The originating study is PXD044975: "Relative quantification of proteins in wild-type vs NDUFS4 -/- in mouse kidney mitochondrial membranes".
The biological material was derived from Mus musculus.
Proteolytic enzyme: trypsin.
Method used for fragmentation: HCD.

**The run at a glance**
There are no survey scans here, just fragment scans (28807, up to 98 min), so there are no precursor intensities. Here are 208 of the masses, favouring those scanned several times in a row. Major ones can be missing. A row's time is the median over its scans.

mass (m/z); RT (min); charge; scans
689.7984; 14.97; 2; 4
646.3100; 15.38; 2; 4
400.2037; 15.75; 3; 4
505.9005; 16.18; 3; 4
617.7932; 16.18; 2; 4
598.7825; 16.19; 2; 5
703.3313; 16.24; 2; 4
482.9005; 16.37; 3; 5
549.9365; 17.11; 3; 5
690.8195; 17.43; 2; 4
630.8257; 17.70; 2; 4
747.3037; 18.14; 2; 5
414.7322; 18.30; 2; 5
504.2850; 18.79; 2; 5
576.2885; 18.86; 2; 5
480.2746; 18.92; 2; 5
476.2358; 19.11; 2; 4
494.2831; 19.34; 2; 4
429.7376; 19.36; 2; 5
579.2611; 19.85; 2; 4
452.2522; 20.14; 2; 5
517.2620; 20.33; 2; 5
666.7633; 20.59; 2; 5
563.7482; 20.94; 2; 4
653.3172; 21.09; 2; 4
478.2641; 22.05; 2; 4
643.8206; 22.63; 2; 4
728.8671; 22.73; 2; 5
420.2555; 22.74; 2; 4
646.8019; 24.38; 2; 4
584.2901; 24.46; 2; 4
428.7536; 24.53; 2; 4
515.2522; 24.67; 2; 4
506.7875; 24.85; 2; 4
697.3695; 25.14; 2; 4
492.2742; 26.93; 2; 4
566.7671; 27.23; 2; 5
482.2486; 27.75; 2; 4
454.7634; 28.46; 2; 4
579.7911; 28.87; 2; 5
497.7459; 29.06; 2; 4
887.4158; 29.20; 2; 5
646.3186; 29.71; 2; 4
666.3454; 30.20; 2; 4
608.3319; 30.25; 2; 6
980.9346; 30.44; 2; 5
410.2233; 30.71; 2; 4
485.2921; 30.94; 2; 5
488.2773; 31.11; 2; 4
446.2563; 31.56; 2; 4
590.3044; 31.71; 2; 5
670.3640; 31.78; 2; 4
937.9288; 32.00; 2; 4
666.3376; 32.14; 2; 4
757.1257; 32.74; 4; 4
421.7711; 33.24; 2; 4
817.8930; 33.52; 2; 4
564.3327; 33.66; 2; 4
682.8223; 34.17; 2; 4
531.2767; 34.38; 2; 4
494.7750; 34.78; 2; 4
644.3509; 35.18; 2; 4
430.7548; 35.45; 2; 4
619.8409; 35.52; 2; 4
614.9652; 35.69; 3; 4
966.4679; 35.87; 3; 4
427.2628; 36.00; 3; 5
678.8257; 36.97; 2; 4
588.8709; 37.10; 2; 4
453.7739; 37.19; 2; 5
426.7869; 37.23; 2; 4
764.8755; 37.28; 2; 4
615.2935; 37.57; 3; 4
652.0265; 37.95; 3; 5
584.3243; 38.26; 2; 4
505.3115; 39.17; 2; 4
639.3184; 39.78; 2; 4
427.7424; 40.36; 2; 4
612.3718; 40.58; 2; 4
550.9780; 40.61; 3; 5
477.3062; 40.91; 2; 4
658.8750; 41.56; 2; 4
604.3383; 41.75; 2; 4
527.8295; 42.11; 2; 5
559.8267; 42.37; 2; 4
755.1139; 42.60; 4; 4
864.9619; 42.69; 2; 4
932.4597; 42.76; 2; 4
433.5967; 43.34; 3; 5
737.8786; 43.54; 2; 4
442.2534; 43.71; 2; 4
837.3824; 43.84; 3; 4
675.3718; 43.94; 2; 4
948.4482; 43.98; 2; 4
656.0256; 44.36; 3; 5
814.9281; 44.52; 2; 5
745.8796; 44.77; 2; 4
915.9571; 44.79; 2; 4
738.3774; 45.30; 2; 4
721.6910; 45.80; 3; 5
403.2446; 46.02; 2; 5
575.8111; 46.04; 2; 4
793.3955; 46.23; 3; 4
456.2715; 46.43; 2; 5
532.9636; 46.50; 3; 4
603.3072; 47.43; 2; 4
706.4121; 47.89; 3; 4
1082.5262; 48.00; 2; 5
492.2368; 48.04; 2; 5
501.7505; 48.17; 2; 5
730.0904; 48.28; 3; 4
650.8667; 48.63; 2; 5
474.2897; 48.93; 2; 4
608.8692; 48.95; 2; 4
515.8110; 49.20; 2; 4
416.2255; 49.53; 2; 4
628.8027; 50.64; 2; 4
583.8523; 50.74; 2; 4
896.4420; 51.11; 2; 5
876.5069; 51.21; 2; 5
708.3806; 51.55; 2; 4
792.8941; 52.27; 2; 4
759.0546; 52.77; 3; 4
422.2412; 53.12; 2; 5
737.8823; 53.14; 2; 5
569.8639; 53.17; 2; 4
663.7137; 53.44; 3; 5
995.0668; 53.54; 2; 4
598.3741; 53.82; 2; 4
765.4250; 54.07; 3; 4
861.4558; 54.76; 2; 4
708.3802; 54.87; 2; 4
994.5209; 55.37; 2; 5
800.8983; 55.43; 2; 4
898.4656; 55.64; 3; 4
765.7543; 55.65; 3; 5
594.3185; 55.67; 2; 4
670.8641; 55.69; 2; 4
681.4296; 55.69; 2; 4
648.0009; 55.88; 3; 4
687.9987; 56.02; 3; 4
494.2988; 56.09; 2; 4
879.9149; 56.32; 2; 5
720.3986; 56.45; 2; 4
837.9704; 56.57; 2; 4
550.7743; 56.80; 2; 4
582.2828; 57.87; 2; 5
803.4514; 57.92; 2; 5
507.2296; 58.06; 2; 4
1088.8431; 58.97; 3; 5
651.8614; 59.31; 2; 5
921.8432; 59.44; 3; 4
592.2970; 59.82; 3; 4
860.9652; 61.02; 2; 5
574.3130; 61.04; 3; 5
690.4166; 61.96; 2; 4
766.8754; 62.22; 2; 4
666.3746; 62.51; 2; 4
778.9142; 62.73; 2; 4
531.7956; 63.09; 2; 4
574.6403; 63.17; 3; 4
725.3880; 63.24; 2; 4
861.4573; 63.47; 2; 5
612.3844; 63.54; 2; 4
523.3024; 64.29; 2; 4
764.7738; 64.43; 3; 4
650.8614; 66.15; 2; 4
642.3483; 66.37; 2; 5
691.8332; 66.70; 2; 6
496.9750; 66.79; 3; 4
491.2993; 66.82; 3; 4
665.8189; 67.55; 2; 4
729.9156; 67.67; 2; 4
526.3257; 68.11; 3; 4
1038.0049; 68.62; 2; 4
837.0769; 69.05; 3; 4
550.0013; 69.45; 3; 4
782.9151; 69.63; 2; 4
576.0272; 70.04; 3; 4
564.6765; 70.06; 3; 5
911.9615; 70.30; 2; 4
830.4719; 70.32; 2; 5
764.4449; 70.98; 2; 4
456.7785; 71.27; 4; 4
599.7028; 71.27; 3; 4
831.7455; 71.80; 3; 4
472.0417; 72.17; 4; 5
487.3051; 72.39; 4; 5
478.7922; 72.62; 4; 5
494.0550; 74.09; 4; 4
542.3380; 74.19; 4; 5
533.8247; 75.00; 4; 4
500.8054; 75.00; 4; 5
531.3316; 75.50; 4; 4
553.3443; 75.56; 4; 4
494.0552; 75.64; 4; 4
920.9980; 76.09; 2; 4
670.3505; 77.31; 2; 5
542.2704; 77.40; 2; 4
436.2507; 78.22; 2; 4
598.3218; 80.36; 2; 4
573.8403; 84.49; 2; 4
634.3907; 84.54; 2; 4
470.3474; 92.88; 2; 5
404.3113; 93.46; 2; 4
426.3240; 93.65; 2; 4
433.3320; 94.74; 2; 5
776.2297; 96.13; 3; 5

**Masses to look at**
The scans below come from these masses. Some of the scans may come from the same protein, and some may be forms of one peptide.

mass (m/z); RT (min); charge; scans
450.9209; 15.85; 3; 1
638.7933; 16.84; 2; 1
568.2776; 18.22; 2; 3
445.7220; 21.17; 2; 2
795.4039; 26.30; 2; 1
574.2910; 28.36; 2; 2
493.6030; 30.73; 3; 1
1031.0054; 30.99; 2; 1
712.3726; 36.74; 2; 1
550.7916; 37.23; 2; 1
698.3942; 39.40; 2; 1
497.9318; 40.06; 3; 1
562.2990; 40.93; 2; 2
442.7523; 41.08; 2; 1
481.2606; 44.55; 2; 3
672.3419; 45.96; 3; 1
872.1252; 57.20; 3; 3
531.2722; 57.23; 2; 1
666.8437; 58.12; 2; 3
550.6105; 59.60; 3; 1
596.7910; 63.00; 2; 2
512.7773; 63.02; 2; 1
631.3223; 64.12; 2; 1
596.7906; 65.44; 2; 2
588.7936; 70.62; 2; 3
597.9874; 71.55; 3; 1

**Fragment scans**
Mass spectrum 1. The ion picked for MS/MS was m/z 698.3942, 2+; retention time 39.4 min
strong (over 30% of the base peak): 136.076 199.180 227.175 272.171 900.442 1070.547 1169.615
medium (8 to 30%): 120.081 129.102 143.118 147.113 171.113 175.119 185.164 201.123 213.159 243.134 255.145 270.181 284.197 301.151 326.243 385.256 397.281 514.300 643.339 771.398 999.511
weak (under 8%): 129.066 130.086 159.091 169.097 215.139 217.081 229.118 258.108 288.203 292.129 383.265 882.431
Annotation:
175.119: y1 +R
272.171: y2 +P
385.256: y3 +I
514.300: y4 +E
643.339: y5 +E
771.398: y6 +Q
900.442: y7 +E
999.511: y8 +V
1070.547: y9 +A
1169.615: y10 +V
227.175: b2 +LI
326.243: b3 +V
397.281: b4 +A
255.145: y2-NH3
882.431: y7-H2O
199.180: a2
143.118: int(VA-CO)
171.113: int(VA)
185.164: int(IV-CO)
201.123: int(VE-CO)
213.159: int(IV)
215.139: int(EI-CO)
229.118: int(VE)
243.134: int(EI)
258.108: int(EQ)
270.181: int(VAV)
284.197: int(IVA)
383.265: int(IVAV)
Interpretation: LIVAVEQEEIPR (very strong)

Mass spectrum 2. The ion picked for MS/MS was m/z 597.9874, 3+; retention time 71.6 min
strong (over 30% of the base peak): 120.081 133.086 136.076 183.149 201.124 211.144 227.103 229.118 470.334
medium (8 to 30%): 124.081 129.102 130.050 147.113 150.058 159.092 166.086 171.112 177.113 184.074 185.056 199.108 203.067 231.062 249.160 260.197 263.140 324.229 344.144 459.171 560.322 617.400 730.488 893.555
Annotation:
147.113: y1 +K
260.197: y2 +L
470.334: y4 +PL
617.400: y5 +F
730.488: y6 +L
893.555: y7 +Y
560.322: y9^2 +PE
231.062: b2 +DD
344.144: b3 +L
459.171: b4 +D
129.102: y1-H2O
203.067: a2
171.112: int(TP-CO)
183.149: int(PL-CO)
199.108: int(TP)
201.124: int(DL-CO)
211.144: int(PL)
227.103: int(PE)
229.118: int(DL)
324.229: int(PLL)
120.081: F immonium
136.076: Y immonium
Interpretation: DDLDLTPEYLFPLLK (very strong)

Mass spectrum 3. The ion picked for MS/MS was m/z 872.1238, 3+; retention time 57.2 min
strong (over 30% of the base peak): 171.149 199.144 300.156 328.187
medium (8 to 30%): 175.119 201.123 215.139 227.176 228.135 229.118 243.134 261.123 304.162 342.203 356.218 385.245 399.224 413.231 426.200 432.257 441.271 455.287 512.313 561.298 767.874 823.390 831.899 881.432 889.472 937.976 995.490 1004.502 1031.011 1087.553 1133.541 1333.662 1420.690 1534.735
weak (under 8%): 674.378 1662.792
Annotation:
175.119: y1 +R
304.162: y2 +E
432.257: y3 +K
561.298: y4 +E
674.378: y5 +I
889.472: y7 +SQ
1004.502: y8 +D
1133.541: y9 +E
1333.662: y11 +SL
1420.690: y12 +S
1534.735: y13 +N
767.874: y13^2
1662.792: y14 +Q
831.899: y14^2
881.432: y15^2 +V
937.976: y16^2 +I
995.490: y17^2 +D
1031.011: y18^2 +A
1087.553: y19^2 +L
199.144: b2 +VV
328.187: b3 +E
441.271: b4 +L
823.390: y14-NH3^2
171.149: a2
201.123: int(SL)
215.139: int(EL-CO)
227.176: int(LL)
228.135: int(VQ)
229.118: int(VE)
243.134: int(EL)
300.156: int(LAD)
342.203: int(VEL)
356.218: int(ELL)
399.224: int(ADIV)
455.287: int(VELL)
Interpretation: VVELLADIVQNSSLEDSQIEKER (very strong)

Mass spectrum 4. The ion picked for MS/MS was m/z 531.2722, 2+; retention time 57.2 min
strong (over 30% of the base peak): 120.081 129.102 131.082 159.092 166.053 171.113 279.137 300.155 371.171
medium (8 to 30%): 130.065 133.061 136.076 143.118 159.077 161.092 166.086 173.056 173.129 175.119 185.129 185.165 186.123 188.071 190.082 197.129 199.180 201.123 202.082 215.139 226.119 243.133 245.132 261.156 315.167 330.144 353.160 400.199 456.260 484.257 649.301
Annotation:
166.053: y1 +M[Oxidation]
279.137: y2 +I
649.301: y5 +PSW
171.113: b2 +LG
300.155: b3 +E
215.139: y2-CH4SO
143.118: a2
353.160: int(PSW-H2O)
371.171: int(PSW)
484.257: int(LPSW)
159.092: W immonium
Interpretation: LGELPSWIM[Oxidation] (very strong)

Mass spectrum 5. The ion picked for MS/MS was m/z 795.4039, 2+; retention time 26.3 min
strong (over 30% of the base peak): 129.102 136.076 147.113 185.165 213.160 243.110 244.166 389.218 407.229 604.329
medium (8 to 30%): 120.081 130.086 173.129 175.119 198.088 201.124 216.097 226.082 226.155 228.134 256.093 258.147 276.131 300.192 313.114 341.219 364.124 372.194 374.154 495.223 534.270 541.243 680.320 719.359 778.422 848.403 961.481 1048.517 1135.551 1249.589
Annotation:
147.113: y1 +K
604.329: y5
719.359: y6 +D
848.403: y7 +E
961.481: y8 +L
1048.517: y9 +S
1135.551: y10 +S
1249.589: y11 +N
213.160: b2 +IV
341.219: b3 +Q
129.102: y1-H2O
130.086: y1-NH3
258.147: y2-H2O
680.320: y12-H2O^2
185.165: a2
173.129: int(SL-CO)
198.088: int(SQ-H2O)
201.124: int(SL)
216.097: int(SQ)
228.134: int(VQ)
243.110: int(QN)
Interpretation: IVQNSSLEDSQIEK (very strong)

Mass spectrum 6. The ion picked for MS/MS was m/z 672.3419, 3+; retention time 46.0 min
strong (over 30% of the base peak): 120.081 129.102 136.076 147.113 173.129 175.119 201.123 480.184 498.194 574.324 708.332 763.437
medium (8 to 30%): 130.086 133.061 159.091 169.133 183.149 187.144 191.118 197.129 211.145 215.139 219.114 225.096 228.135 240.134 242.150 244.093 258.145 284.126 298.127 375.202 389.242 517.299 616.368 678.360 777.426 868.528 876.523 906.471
Annotation:
147.113: y1 +K
389.242: y3 +LE
517.299: y4 +Q
616.368: y5 +V
763.437: y6 +F
876.523: y7 +I
225.096: b2 +HS
498.194: b5 +DGT
298.127: b6^2 +P
708.332: b7 +L
129.102: y1-H2O
130.086: y1-NH3
258.145: y2-H2O
480.184: b5-H2O
183.149: int(PL-CO)
187.144: int(LT-CO)
197.129: int(LT-H2O)
211.145: int(PL)
215.139: int(LT)
228.135: int(VQ)
242.150: int(QI)
244.093: int(DQ)
375.202: int(FVQ)
120.081: F immonium
Interpretation: HSDGTPLTSDQIFVQLEK (very strong)

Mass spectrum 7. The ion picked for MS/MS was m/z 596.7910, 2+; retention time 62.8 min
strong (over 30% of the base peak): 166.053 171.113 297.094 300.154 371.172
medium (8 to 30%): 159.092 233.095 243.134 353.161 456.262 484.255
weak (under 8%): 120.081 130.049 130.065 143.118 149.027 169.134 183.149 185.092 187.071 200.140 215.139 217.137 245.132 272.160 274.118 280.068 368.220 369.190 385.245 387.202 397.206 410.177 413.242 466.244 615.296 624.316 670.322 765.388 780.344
Against scan 4, the neutral mass is about 131.04 Da heavier. Recurring here: that scan's b2, b3 and y1. Moved by the same mass: scan 4's y2 to 410.177 (y3 here), y5 to 780.344 (y6 here).
Annotation:
166.053: y1 +M[Oxidation]
297.094: y2 +M
410.177: y3 +I
780.344: y6 +PSW
171.113: b2 +LG
300.154: b3 +E
413.242: b4 +L
233.095: y2-CH4SO
765.388: b7-H2O
143.118: a2
272.160: a3
385.245: a4
185.092: int(PS)
187.071: int(GE)
215.139: int(EL-CO)
217.137: int(IM-CO)
243.134: int(EL)
245.132: int(IM)
274.118: int(SW)
353.161: int(PSW-H2O)
369.190: int(SWI-H2O)
371.172: int(PSW)
387.202: int(SWI)
397.206: int(GELP)
484.255: int(LPSW)
615.296: int(PSWIM)
159.092: W immonium
Interpretation: LGELPSWIMM[Oxidation] (very strong)

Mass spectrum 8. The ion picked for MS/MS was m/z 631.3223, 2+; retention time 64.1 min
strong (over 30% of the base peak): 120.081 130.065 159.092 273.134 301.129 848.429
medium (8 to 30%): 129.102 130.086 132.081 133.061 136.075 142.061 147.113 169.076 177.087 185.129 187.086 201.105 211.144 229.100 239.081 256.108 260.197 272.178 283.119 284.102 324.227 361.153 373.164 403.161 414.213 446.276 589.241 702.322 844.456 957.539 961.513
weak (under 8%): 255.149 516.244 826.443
Annotation:
147.113: y1 +K
260.197: y2 +L
446.276: y3 +W
848.429: y6 +SEW
961.513: y7 +L
301.129: b2 +NW
414.213: b3 +L
129.102: y1-H2O
130.086: y1-NH3
283.119: b2-H2O
284.102: b2-NH3
273.134: a2
373.164: int(WW)
403.161: int(SEW)
516.244: int(WLSE)
589.241: int(SEWW)
159.092: W immonium
Interpretation: NWLSEWWLK (very strong)

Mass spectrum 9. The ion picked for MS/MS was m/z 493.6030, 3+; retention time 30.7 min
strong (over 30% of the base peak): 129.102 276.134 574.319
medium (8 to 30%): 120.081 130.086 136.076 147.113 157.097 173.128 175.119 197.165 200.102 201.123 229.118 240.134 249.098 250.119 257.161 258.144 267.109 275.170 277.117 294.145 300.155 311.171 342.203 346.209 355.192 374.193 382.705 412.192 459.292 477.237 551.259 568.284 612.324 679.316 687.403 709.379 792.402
Annotation:
147.113: y1 +K
275.170: y2 +Q
346.209: y3 +A
459.292: y4 +L
574.319: y5 +D
687.403: y6 +L
157.097: b2 +GV
551.259: b5 +EHQ
276.134: b5^2
679.316: b6 +Q
792.402: b7 +L
130.086: y1-NH3
257.161: y2-H2O
129.102: a2
258.144: a3
200.102: int(AQ)
201.123: int(VE-CO)
229.118: int(VE)
249.098: int(EH-H2O)
267.109: int(EH)
300.155: int(DLA)
342.203: int(LLD)
Interpretation: GVEHQQLLDLAQK (very strong)

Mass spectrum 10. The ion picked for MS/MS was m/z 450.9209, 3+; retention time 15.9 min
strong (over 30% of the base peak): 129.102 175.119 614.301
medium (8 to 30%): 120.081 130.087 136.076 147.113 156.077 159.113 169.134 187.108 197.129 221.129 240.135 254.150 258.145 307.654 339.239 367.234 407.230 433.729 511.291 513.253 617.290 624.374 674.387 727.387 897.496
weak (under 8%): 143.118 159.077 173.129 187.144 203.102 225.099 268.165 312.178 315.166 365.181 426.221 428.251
Annotation:
175.119: y1 +R
312.178: y2 +H
426.221: y3 +N
513.253: y4 +S
614.301: y5 +T
307.654: y5^2
727.387: y6 +L
897.496: y8 +GI
258.145: b2 +KE
511.291: b5 +PVG
624.374: b6 +I
240.135: b2-H2O
254.150: int(PVG)
367.234: int(PVGI)
Interpretation: KEPVGILTSNHR (very strong)

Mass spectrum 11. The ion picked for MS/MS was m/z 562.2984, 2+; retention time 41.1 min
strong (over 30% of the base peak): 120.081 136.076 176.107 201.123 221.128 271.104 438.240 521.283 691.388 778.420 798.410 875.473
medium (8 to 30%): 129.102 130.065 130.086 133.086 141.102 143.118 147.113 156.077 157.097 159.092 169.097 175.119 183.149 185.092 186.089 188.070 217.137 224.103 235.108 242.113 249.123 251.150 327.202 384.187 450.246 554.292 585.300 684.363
Annotation:
175.119: y1 +R
450.246: y4 +GAF
521.283: y5 +A
691.388: y7 +GI
778.420: y8 +S
875.473: y9 +P
438.240: y9^2
249.123: b2 +FT
585.300: b6-H2O
221.128: a2
157.097: int(PS-CO)
185.092: int(PS)
224.103: int(PSG-H2O)
242.113: int(PSG)
120.081: F immonium
Interpretation: FTPSGIAGAFR (very strong)

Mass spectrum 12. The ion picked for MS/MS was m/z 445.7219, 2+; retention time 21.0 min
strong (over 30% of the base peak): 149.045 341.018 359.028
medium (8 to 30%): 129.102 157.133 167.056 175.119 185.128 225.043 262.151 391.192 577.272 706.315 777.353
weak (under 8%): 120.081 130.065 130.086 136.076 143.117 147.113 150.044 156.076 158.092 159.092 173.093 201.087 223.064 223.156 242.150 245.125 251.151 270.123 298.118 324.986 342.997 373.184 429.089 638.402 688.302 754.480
Annotation:
175.119: y1 +R
262.151: y2 +S
391.192: y3 +E
577.272: y4 +W
706.315: y5 +E
777.353: y6 +A
185.128: b2 +LA
158.092: y1-NH3
245.125: y2-NH3
373.184: y3-H2O
688.302: y5-H2O
157.133: a2
159.092: W immonium
Interpretation: LAEWESR (very strong)

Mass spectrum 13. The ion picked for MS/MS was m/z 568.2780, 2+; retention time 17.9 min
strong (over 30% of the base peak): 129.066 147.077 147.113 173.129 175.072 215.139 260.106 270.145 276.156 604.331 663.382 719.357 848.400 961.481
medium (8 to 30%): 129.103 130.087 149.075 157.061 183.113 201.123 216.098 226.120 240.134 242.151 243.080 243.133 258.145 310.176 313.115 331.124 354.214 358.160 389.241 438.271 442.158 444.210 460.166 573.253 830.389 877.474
Relative to scan 5, the neutral mass is about 454.25 Da lighter. The peaks in common include that scan's y1, y5, y6, y7 and y8.
Annotation:
147.113: y1 +K
276.156: y2 +E
389.241: y3 +I
604.331: y5 +SQ
719.357: y6 +D
848.400: y7 +E
961.481: y8 +L
175.072: b2 +SS
129.103: y1-H2O
130.087: y1-NH3
258.145: y2-H2O
830.389: y7-H2O
157.061: b2-H2O
270.145: b3-H2O
147.077: a2
173.129: int(SL-CO)
183.113: int(SL-H2O)
201.123: int(SL)
215.139: int(LE-CO)
216.098: int(SQ)
242.151: int(QI)
243.133: int(LE)
313.115: int(DSQ-H2O)
331.124: int(DSQ)
358.160: int(LED)
444.210: int(DSQI)
460.166: int(EDSQ)
Interpretation: SSLEDSQIEK (very strong)

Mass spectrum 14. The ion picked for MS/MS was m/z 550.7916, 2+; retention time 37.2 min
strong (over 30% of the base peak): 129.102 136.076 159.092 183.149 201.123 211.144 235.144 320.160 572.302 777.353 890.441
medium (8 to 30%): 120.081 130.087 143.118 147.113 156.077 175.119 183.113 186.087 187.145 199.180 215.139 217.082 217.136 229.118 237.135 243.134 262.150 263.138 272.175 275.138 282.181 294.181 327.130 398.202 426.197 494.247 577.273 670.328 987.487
Relative to scan 12, this peptide measures about 210.14 Da heavier. The peaks in common include that scan's y1, y2, y4 and y6.
Annotation:
175.119: y1 +R
262.150: y2 +S
577.273: y4 +WE
777.353: y6 +AE
890.441: y7 +L
987.487: y8 +P
494.247: y8^2
211.144: b2 +IP
183.149: a2
282.181: int(PLA)
159.092: W immonium
Interpretation: IPLAEWESR (very strong)

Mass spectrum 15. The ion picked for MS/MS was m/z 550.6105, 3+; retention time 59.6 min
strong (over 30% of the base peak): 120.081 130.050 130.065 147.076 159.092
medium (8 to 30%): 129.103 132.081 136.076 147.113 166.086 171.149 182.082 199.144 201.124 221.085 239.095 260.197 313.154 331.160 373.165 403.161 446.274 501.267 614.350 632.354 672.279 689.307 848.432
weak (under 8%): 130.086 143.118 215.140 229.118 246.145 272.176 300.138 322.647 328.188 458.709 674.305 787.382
Against scan 8, this peptide measures about 388.18 Da heavier. The peaks in common include scan 8's y1, y2, y3 and y6. Moved by the same mass: that scan's b2 to 689.307 (b5 here).
Annotation:
147.113: y1 +K
260.197: y2 +L
446.274: y3 +W
632.354: y4 +W
848.432: y6 +SE
689.307: b5
129.103: y1-H2O
130.086: y1-NH3
672.279: b5-NH3
403.161: int(SEW)
159.092: W immonium
Interpretation: KMENWLSEWWLK (very strong)

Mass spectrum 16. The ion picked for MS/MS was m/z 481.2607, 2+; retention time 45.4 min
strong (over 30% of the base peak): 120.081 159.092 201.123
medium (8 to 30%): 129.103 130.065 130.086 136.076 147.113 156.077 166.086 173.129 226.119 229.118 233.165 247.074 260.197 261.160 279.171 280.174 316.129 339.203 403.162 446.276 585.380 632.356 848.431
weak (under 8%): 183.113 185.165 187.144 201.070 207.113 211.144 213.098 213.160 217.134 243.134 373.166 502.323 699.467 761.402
Against scan 8, this peptide measures about 300.12 Da lighter. The peaks in common include that scan's y1, y2, y3 and y6.
Annotation:
147.113: y1 +K
260.197: y2 +L
446.276: y3 +W
632.356: y4 +W
761.402: y5 +E
848.431: y6 +S
201.123: b2 +LS
129.103: y1-H2O
130.086: y1-NH3
183.113: b2-H2O
173.129: a2
403.162: int(SEW)
159.092: W immonium
Interpretation: LSEWWLK (very strong)

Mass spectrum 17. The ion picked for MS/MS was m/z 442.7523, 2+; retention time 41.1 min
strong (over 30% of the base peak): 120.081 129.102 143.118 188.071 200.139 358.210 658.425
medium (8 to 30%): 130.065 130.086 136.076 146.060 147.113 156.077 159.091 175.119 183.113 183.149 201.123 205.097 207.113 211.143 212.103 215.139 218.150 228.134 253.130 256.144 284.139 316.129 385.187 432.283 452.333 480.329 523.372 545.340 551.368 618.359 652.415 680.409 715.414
Annotation:
205.097: y1 +W
480.329: b4
551.368: b5 +A
680.409: b6 +E
316.129: y2-H2O
452.333: a4
523.372: a5
652.415: a6
159.091: W immonium
Interpretation: RIPLAEW (strong)

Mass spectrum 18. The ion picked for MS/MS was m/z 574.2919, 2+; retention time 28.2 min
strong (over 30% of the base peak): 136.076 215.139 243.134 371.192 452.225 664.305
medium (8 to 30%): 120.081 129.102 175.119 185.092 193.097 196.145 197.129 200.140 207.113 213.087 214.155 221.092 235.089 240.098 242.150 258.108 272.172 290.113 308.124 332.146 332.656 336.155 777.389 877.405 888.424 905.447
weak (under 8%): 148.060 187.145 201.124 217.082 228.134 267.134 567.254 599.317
Annotation:
175.119: y1 +R
452.225: y3 +YN
567.254: y4 +D
664.305: y5 +P
332.656: y5^2
777.389: y6 +L
905.447: y7 +Q
243.134: b2 +IE
371.192: b3 +Q
888.424: y7-NH3
215.139: a2
185.092: int(PD-CO)
213.087: int(PD)
214.155: int(QL-CO)
240.098: int(EQ-H2O)
242.150: int(QL)
258.108: int(EQ)
136.076: Y immonium
Interpretation: IEQLPDYNR (very strong)

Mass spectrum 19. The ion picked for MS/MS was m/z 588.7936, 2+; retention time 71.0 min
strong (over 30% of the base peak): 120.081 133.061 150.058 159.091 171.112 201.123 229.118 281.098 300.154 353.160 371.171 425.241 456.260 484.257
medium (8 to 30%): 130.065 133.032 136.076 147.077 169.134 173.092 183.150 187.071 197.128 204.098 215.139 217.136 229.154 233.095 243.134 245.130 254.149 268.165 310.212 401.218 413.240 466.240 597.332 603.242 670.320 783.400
Relative to scan 7, this peptide measures about 15.99 Da lighter. The peaks in common include that scan's b2, b3 and b4. Shifted by that mass: scan 7's y1 to 150.058, y2 to 281.098.
Annotation:
150.058: y1 +M
281.098: y2 +M
171.112: b2 +LG
300.154: b3 +E
413.240: b4 +L
597.332: b6 +PS
783.400: b7 +W
353.160: int(PSW-H2O)
371.171: int(PSW)
484.257: int(LPSW)
159.091: W immonium
Interpretation: LGELPSWIMM (very strong)

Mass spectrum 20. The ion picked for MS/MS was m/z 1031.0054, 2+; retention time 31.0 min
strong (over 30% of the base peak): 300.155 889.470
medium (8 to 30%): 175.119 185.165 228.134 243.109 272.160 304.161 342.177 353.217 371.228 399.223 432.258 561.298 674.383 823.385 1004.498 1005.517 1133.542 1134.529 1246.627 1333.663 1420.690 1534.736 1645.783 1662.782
Relative to scan 3, this peptide measures about 553.35 Da lighter. The peaks in common include scan 3's y5, y7, y8, y9, y11, y12, y13 and y14.
Annotation:
175.119: y1 +R
304.161: y2 +E
432.258: y3 +K
561.298: y4 +E
674.383: y5 +I
889.470: y7 +SQ
1004.498: y8 +D
1133.542: y9 +E
1246.627: y10 +L
1333.663: y11 +S
1420.690: y12 +S
1534.736: y13 +N
1662.782: y14 +Q
300.155: b3 +ADI
399.223: b4 +V
823.385: y14-NH3^2
272.160: a3
371.228: a4
228.134: int(VQ)
243.109: int(QN)
342.177: int(VQN)
Interpretation: ADIVQNSSLEDSQIEKER (very strong)

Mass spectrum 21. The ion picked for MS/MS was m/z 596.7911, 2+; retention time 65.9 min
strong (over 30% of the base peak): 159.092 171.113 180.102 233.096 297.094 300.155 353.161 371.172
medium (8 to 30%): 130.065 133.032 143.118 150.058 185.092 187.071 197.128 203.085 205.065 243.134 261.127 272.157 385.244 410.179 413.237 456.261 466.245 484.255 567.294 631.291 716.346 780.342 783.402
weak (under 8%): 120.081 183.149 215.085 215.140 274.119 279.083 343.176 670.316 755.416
Same precursor as scan 7, but 3 min later. A modification may sit on another residue here, which would move the fragments between the two sites. The peaks in common include scan 7's b2, b3, b4, y2, y3 and y6.
Annotation:
150.058: y1 +M
297.094: y2 +M[Oxidation]
410.179: y3 +I
780.342: y6 +PSW
171.113: b2 +LG
300.155: b3 +E
413.237: b4 +L
783.402: b7 +PSW
233.096: y2-CH4SO
279.083: y2-H2O
716.346: y6-CH4SO
143.118: a2
272.157: a3
385.244: a4
185.092: int(PS)
187.071: int(GE)
215.140: int(EL-CO)
243.134: int(EL)
261.127: int(IM[Oxidation])
274.119: int(SW)
353.161: int(PSW-H2O)
371.172: int(PSW)
484.255: int(LPSW)
631.291: int(PSWIM[Oxidation])
159.092: W immonium
Interpretation: LGELPSWIM[Oxidation]M (very strong)

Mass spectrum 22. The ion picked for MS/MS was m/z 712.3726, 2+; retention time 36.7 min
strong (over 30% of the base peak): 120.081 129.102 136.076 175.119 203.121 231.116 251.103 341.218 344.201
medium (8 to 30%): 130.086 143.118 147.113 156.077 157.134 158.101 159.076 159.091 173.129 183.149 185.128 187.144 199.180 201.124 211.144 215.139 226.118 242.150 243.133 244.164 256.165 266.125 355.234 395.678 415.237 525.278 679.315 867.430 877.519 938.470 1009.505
Annotation:
525.278: y4
867.430: y8
938.470: y9 +A
1009.505: y10 +A
231.116: b2 +MV
344.201: b3 +L
415.237: b4 +A
242.150: y2-H2O
243.133: y2-NH3
203.121: a2
256.165: int(LAA)
355.234: int(VLAA)
Interpretation: MVLAAAGGVEHQQL (strong)

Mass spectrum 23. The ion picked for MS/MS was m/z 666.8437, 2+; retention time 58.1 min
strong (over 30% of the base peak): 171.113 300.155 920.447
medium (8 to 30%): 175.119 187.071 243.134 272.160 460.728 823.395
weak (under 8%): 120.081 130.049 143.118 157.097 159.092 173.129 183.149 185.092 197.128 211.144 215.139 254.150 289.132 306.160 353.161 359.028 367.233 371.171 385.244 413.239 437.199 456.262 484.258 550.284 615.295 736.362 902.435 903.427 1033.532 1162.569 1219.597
Against scan 19, this peptide measures about 156.10 Da heavier. Shared peaks include that scan's b2, b3 and b4. Moved by the same mass: scan 19's y1 to 306.160 (y2 here), y2 to 437.199 (y3 here).
Annotation:
175.119: y1 +R
306.160: y2 +M
437.199: y3 +M
550.284: y4 +I
736.362: y5 +W
823.395: y6 +S
920.447: y7 +P
460.728: y7^2
1033.532: y8 +L
1162.569: y9 +E
1219.597: y10 +G
171.113: b2 +LG
300.155: b3 +E
413.239: b4 +L
289.132: y2-NH3
902.435: y7-H2O
903.427: y7-NH3
143.118: a2
272.160: a3
385.244: a4
157.097: int(PS-CO)
183.149: int(LP-CO)
185.092: int(PS)
187.071: int(GE)
211.144: int(LP)
215.139: int(EL-CO)
243.134: int(EL)
353.161: int(PSW-H2O)
371.171: int(PSW)
484.258: int(LPSW)
615.295: int(PSWIM)
159.092: W immonium
Interpretation: LGELPSWIMMR (very strong)

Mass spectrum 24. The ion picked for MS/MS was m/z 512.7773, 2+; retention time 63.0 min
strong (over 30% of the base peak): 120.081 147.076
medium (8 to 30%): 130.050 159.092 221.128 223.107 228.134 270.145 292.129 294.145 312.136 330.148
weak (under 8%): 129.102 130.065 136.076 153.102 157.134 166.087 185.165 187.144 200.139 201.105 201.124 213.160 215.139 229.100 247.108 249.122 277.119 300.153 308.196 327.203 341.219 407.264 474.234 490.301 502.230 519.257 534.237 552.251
Annotation:
147.076: y1 +Q
294.145: y2 +F
292.129: b3 +SGF
519.257: b5 +IN
130.050: y1-NH3
277.119: y2-NH3
502.230: b5-NH3
185.165: int(LV-CO)
200.139: int(IN-CO)
213.160: int(LV)
228.134: int(IN)
327.203: int(NLV)
341.219: int(INL)
120.081: F immonium
Interpretation: SGFINLVFQ (very strong)

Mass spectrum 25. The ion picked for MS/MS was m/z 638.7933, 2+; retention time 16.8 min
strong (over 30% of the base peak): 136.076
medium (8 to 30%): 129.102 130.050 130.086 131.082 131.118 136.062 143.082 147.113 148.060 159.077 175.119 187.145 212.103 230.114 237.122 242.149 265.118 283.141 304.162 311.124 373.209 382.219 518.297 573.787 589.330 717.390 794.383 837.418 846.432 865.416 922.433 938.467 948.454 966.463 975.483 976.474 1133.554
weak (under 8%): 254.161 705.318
Annotation:
148.060: y1 +E
311.124: y2 +Y
254.161: b2 +RP
382.219: b3 +Q
794.383: b7
865.416: b8 +A
966.463: b9 +T
130.050: y1-H2O
948.454: b9-H2O
837.418: a8
938.467: a9
212.103: int(GAT-H2O)
230.114: int(GAT)
136.076: Y immonium
Interpretation: RPQPEEGATYE (very strong)

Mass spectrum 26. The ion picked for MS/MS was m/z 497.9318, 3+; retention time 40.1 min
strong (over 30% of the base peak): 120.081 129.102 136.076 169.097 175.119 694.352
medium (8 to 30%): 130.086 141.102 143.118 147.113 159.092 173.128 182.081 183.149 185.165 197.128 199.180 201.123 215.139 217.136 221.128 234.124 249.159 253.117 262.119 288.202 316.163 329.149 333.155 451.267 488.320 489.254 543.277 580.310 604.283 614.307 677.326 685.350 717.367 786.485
Annotation:
175.119: y1 +R
288.202: y2 +L
451.267: y3 +Y
580.310: y4 +E
694.352: y5 +N
543.277: b5
614.307: b6 +A
685.350: b7 +A
677.326: y5-NH3
136.076: Y immonium
Interpretation: KDLGEAALNEYLR (very strong)

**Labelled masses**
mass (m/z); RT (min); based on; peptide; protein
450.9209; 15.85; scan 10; KEPVGILTSNHR; Crat
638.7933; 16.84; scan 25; RPQPEEGATYE; Aldh1l1
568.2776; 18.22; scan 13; SSLEDSQIEK; Uqcrc1
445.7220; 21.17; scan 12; LAEWESR; Uqcrc1
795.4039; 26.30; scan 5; IVQNSSLEDSQIEK; Uqcrc1
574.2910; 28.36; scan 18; IEQLPDYNR; Uqcrc1
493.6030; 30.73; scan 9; GVEHQQLLDLAQK; Uqcrc1
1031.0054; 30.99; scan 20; ADIVQNSSLEDSQIEKER; Uqcrc1
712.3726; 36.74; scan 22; MVLAAAGGVEHQQL; Uqcrc1
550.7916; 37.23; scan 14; IPLAEWESR; Uqcrc1
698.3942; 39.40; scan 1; LIVAVEQEEIPR; L2hgdh
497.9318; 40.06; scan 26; KDLGEAALNEYLR; Aldh1l1
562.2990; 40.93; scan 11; FTPSGIAGAFR; Atp5mf
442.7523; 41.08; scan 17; RIPLAEW; Uqcrc1
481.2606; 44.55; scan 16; LSEWWLK; Crat (or a close relative)
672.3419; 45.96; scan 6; HSDGTPLTSDQIFVQLEK; Crat
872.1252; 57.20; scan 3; VVELLADIVQNSSLEDSQIEKER; Uqcrc1
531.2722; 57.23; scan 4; LGELPSWIM[Oxidation]; Atp5mf
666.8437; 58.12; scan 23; LGELPSWIMMR; Atp5mf
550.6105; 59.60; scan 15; KMENWLSEWWLK; Crat
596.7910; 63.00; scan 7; LGELPSWIMM[Oxidation]; Atp5mf
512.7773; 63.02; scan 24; SGFINLVFQ; L2hgdh
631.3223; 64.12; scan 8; NWLSEWWLK; Crat
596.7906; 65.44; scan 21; LGELPSWIM[Oxidation]M; Atp5mf
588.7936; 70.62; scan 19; LGELPSWIMM; Atp5mf
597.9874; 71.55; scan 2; DDLDLTPEYLFPLLK; Rhot1

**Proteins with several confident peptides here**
- Scans 1 and 24: 2 peptides of L-2-hydroxyglutarate dehydrogenase, mitochondrial (L2hgdh, Q91YP0). These scans cover residues 138-149 and 356-364 of its 464 residues.
- Scans 3, 5, 9, 12, 13, 14, 17, 18, 20 and 22: 10 peptides of Cytochrome b-c1 complex subunit 1, mitochondrial (Uqcrc1, Q9CZ13). These scans cover residues 143-165, 229-248, 423-432 and 462-470 of its 480 residues.
- Scans 4, 7, 11, 19, 21 and 23: 4 peptides of ATP synthase F(0) complex subunit f, mitochondrial (Atp5mf, P56135). These scans cover residues 17-27 and 29-39 of its 88 residues.
- Scans 6, 8, 10, 15 and 16: 5 peptides of Carnitine O-acetyltransferase (Crat, P47934). These scans cover residues 93-104, 218-235 and 245-256 of its 626 residues. 1 of the peptides could also come from a close relative.
- Scans 25 and 26: 2 peptides of Cytosolic 10-formyltetrahydrofolate dehydrogenase (Aldh1l1, Q8R0Y6). These scans cover residues 191-201 and 882-894 of its 902 residues.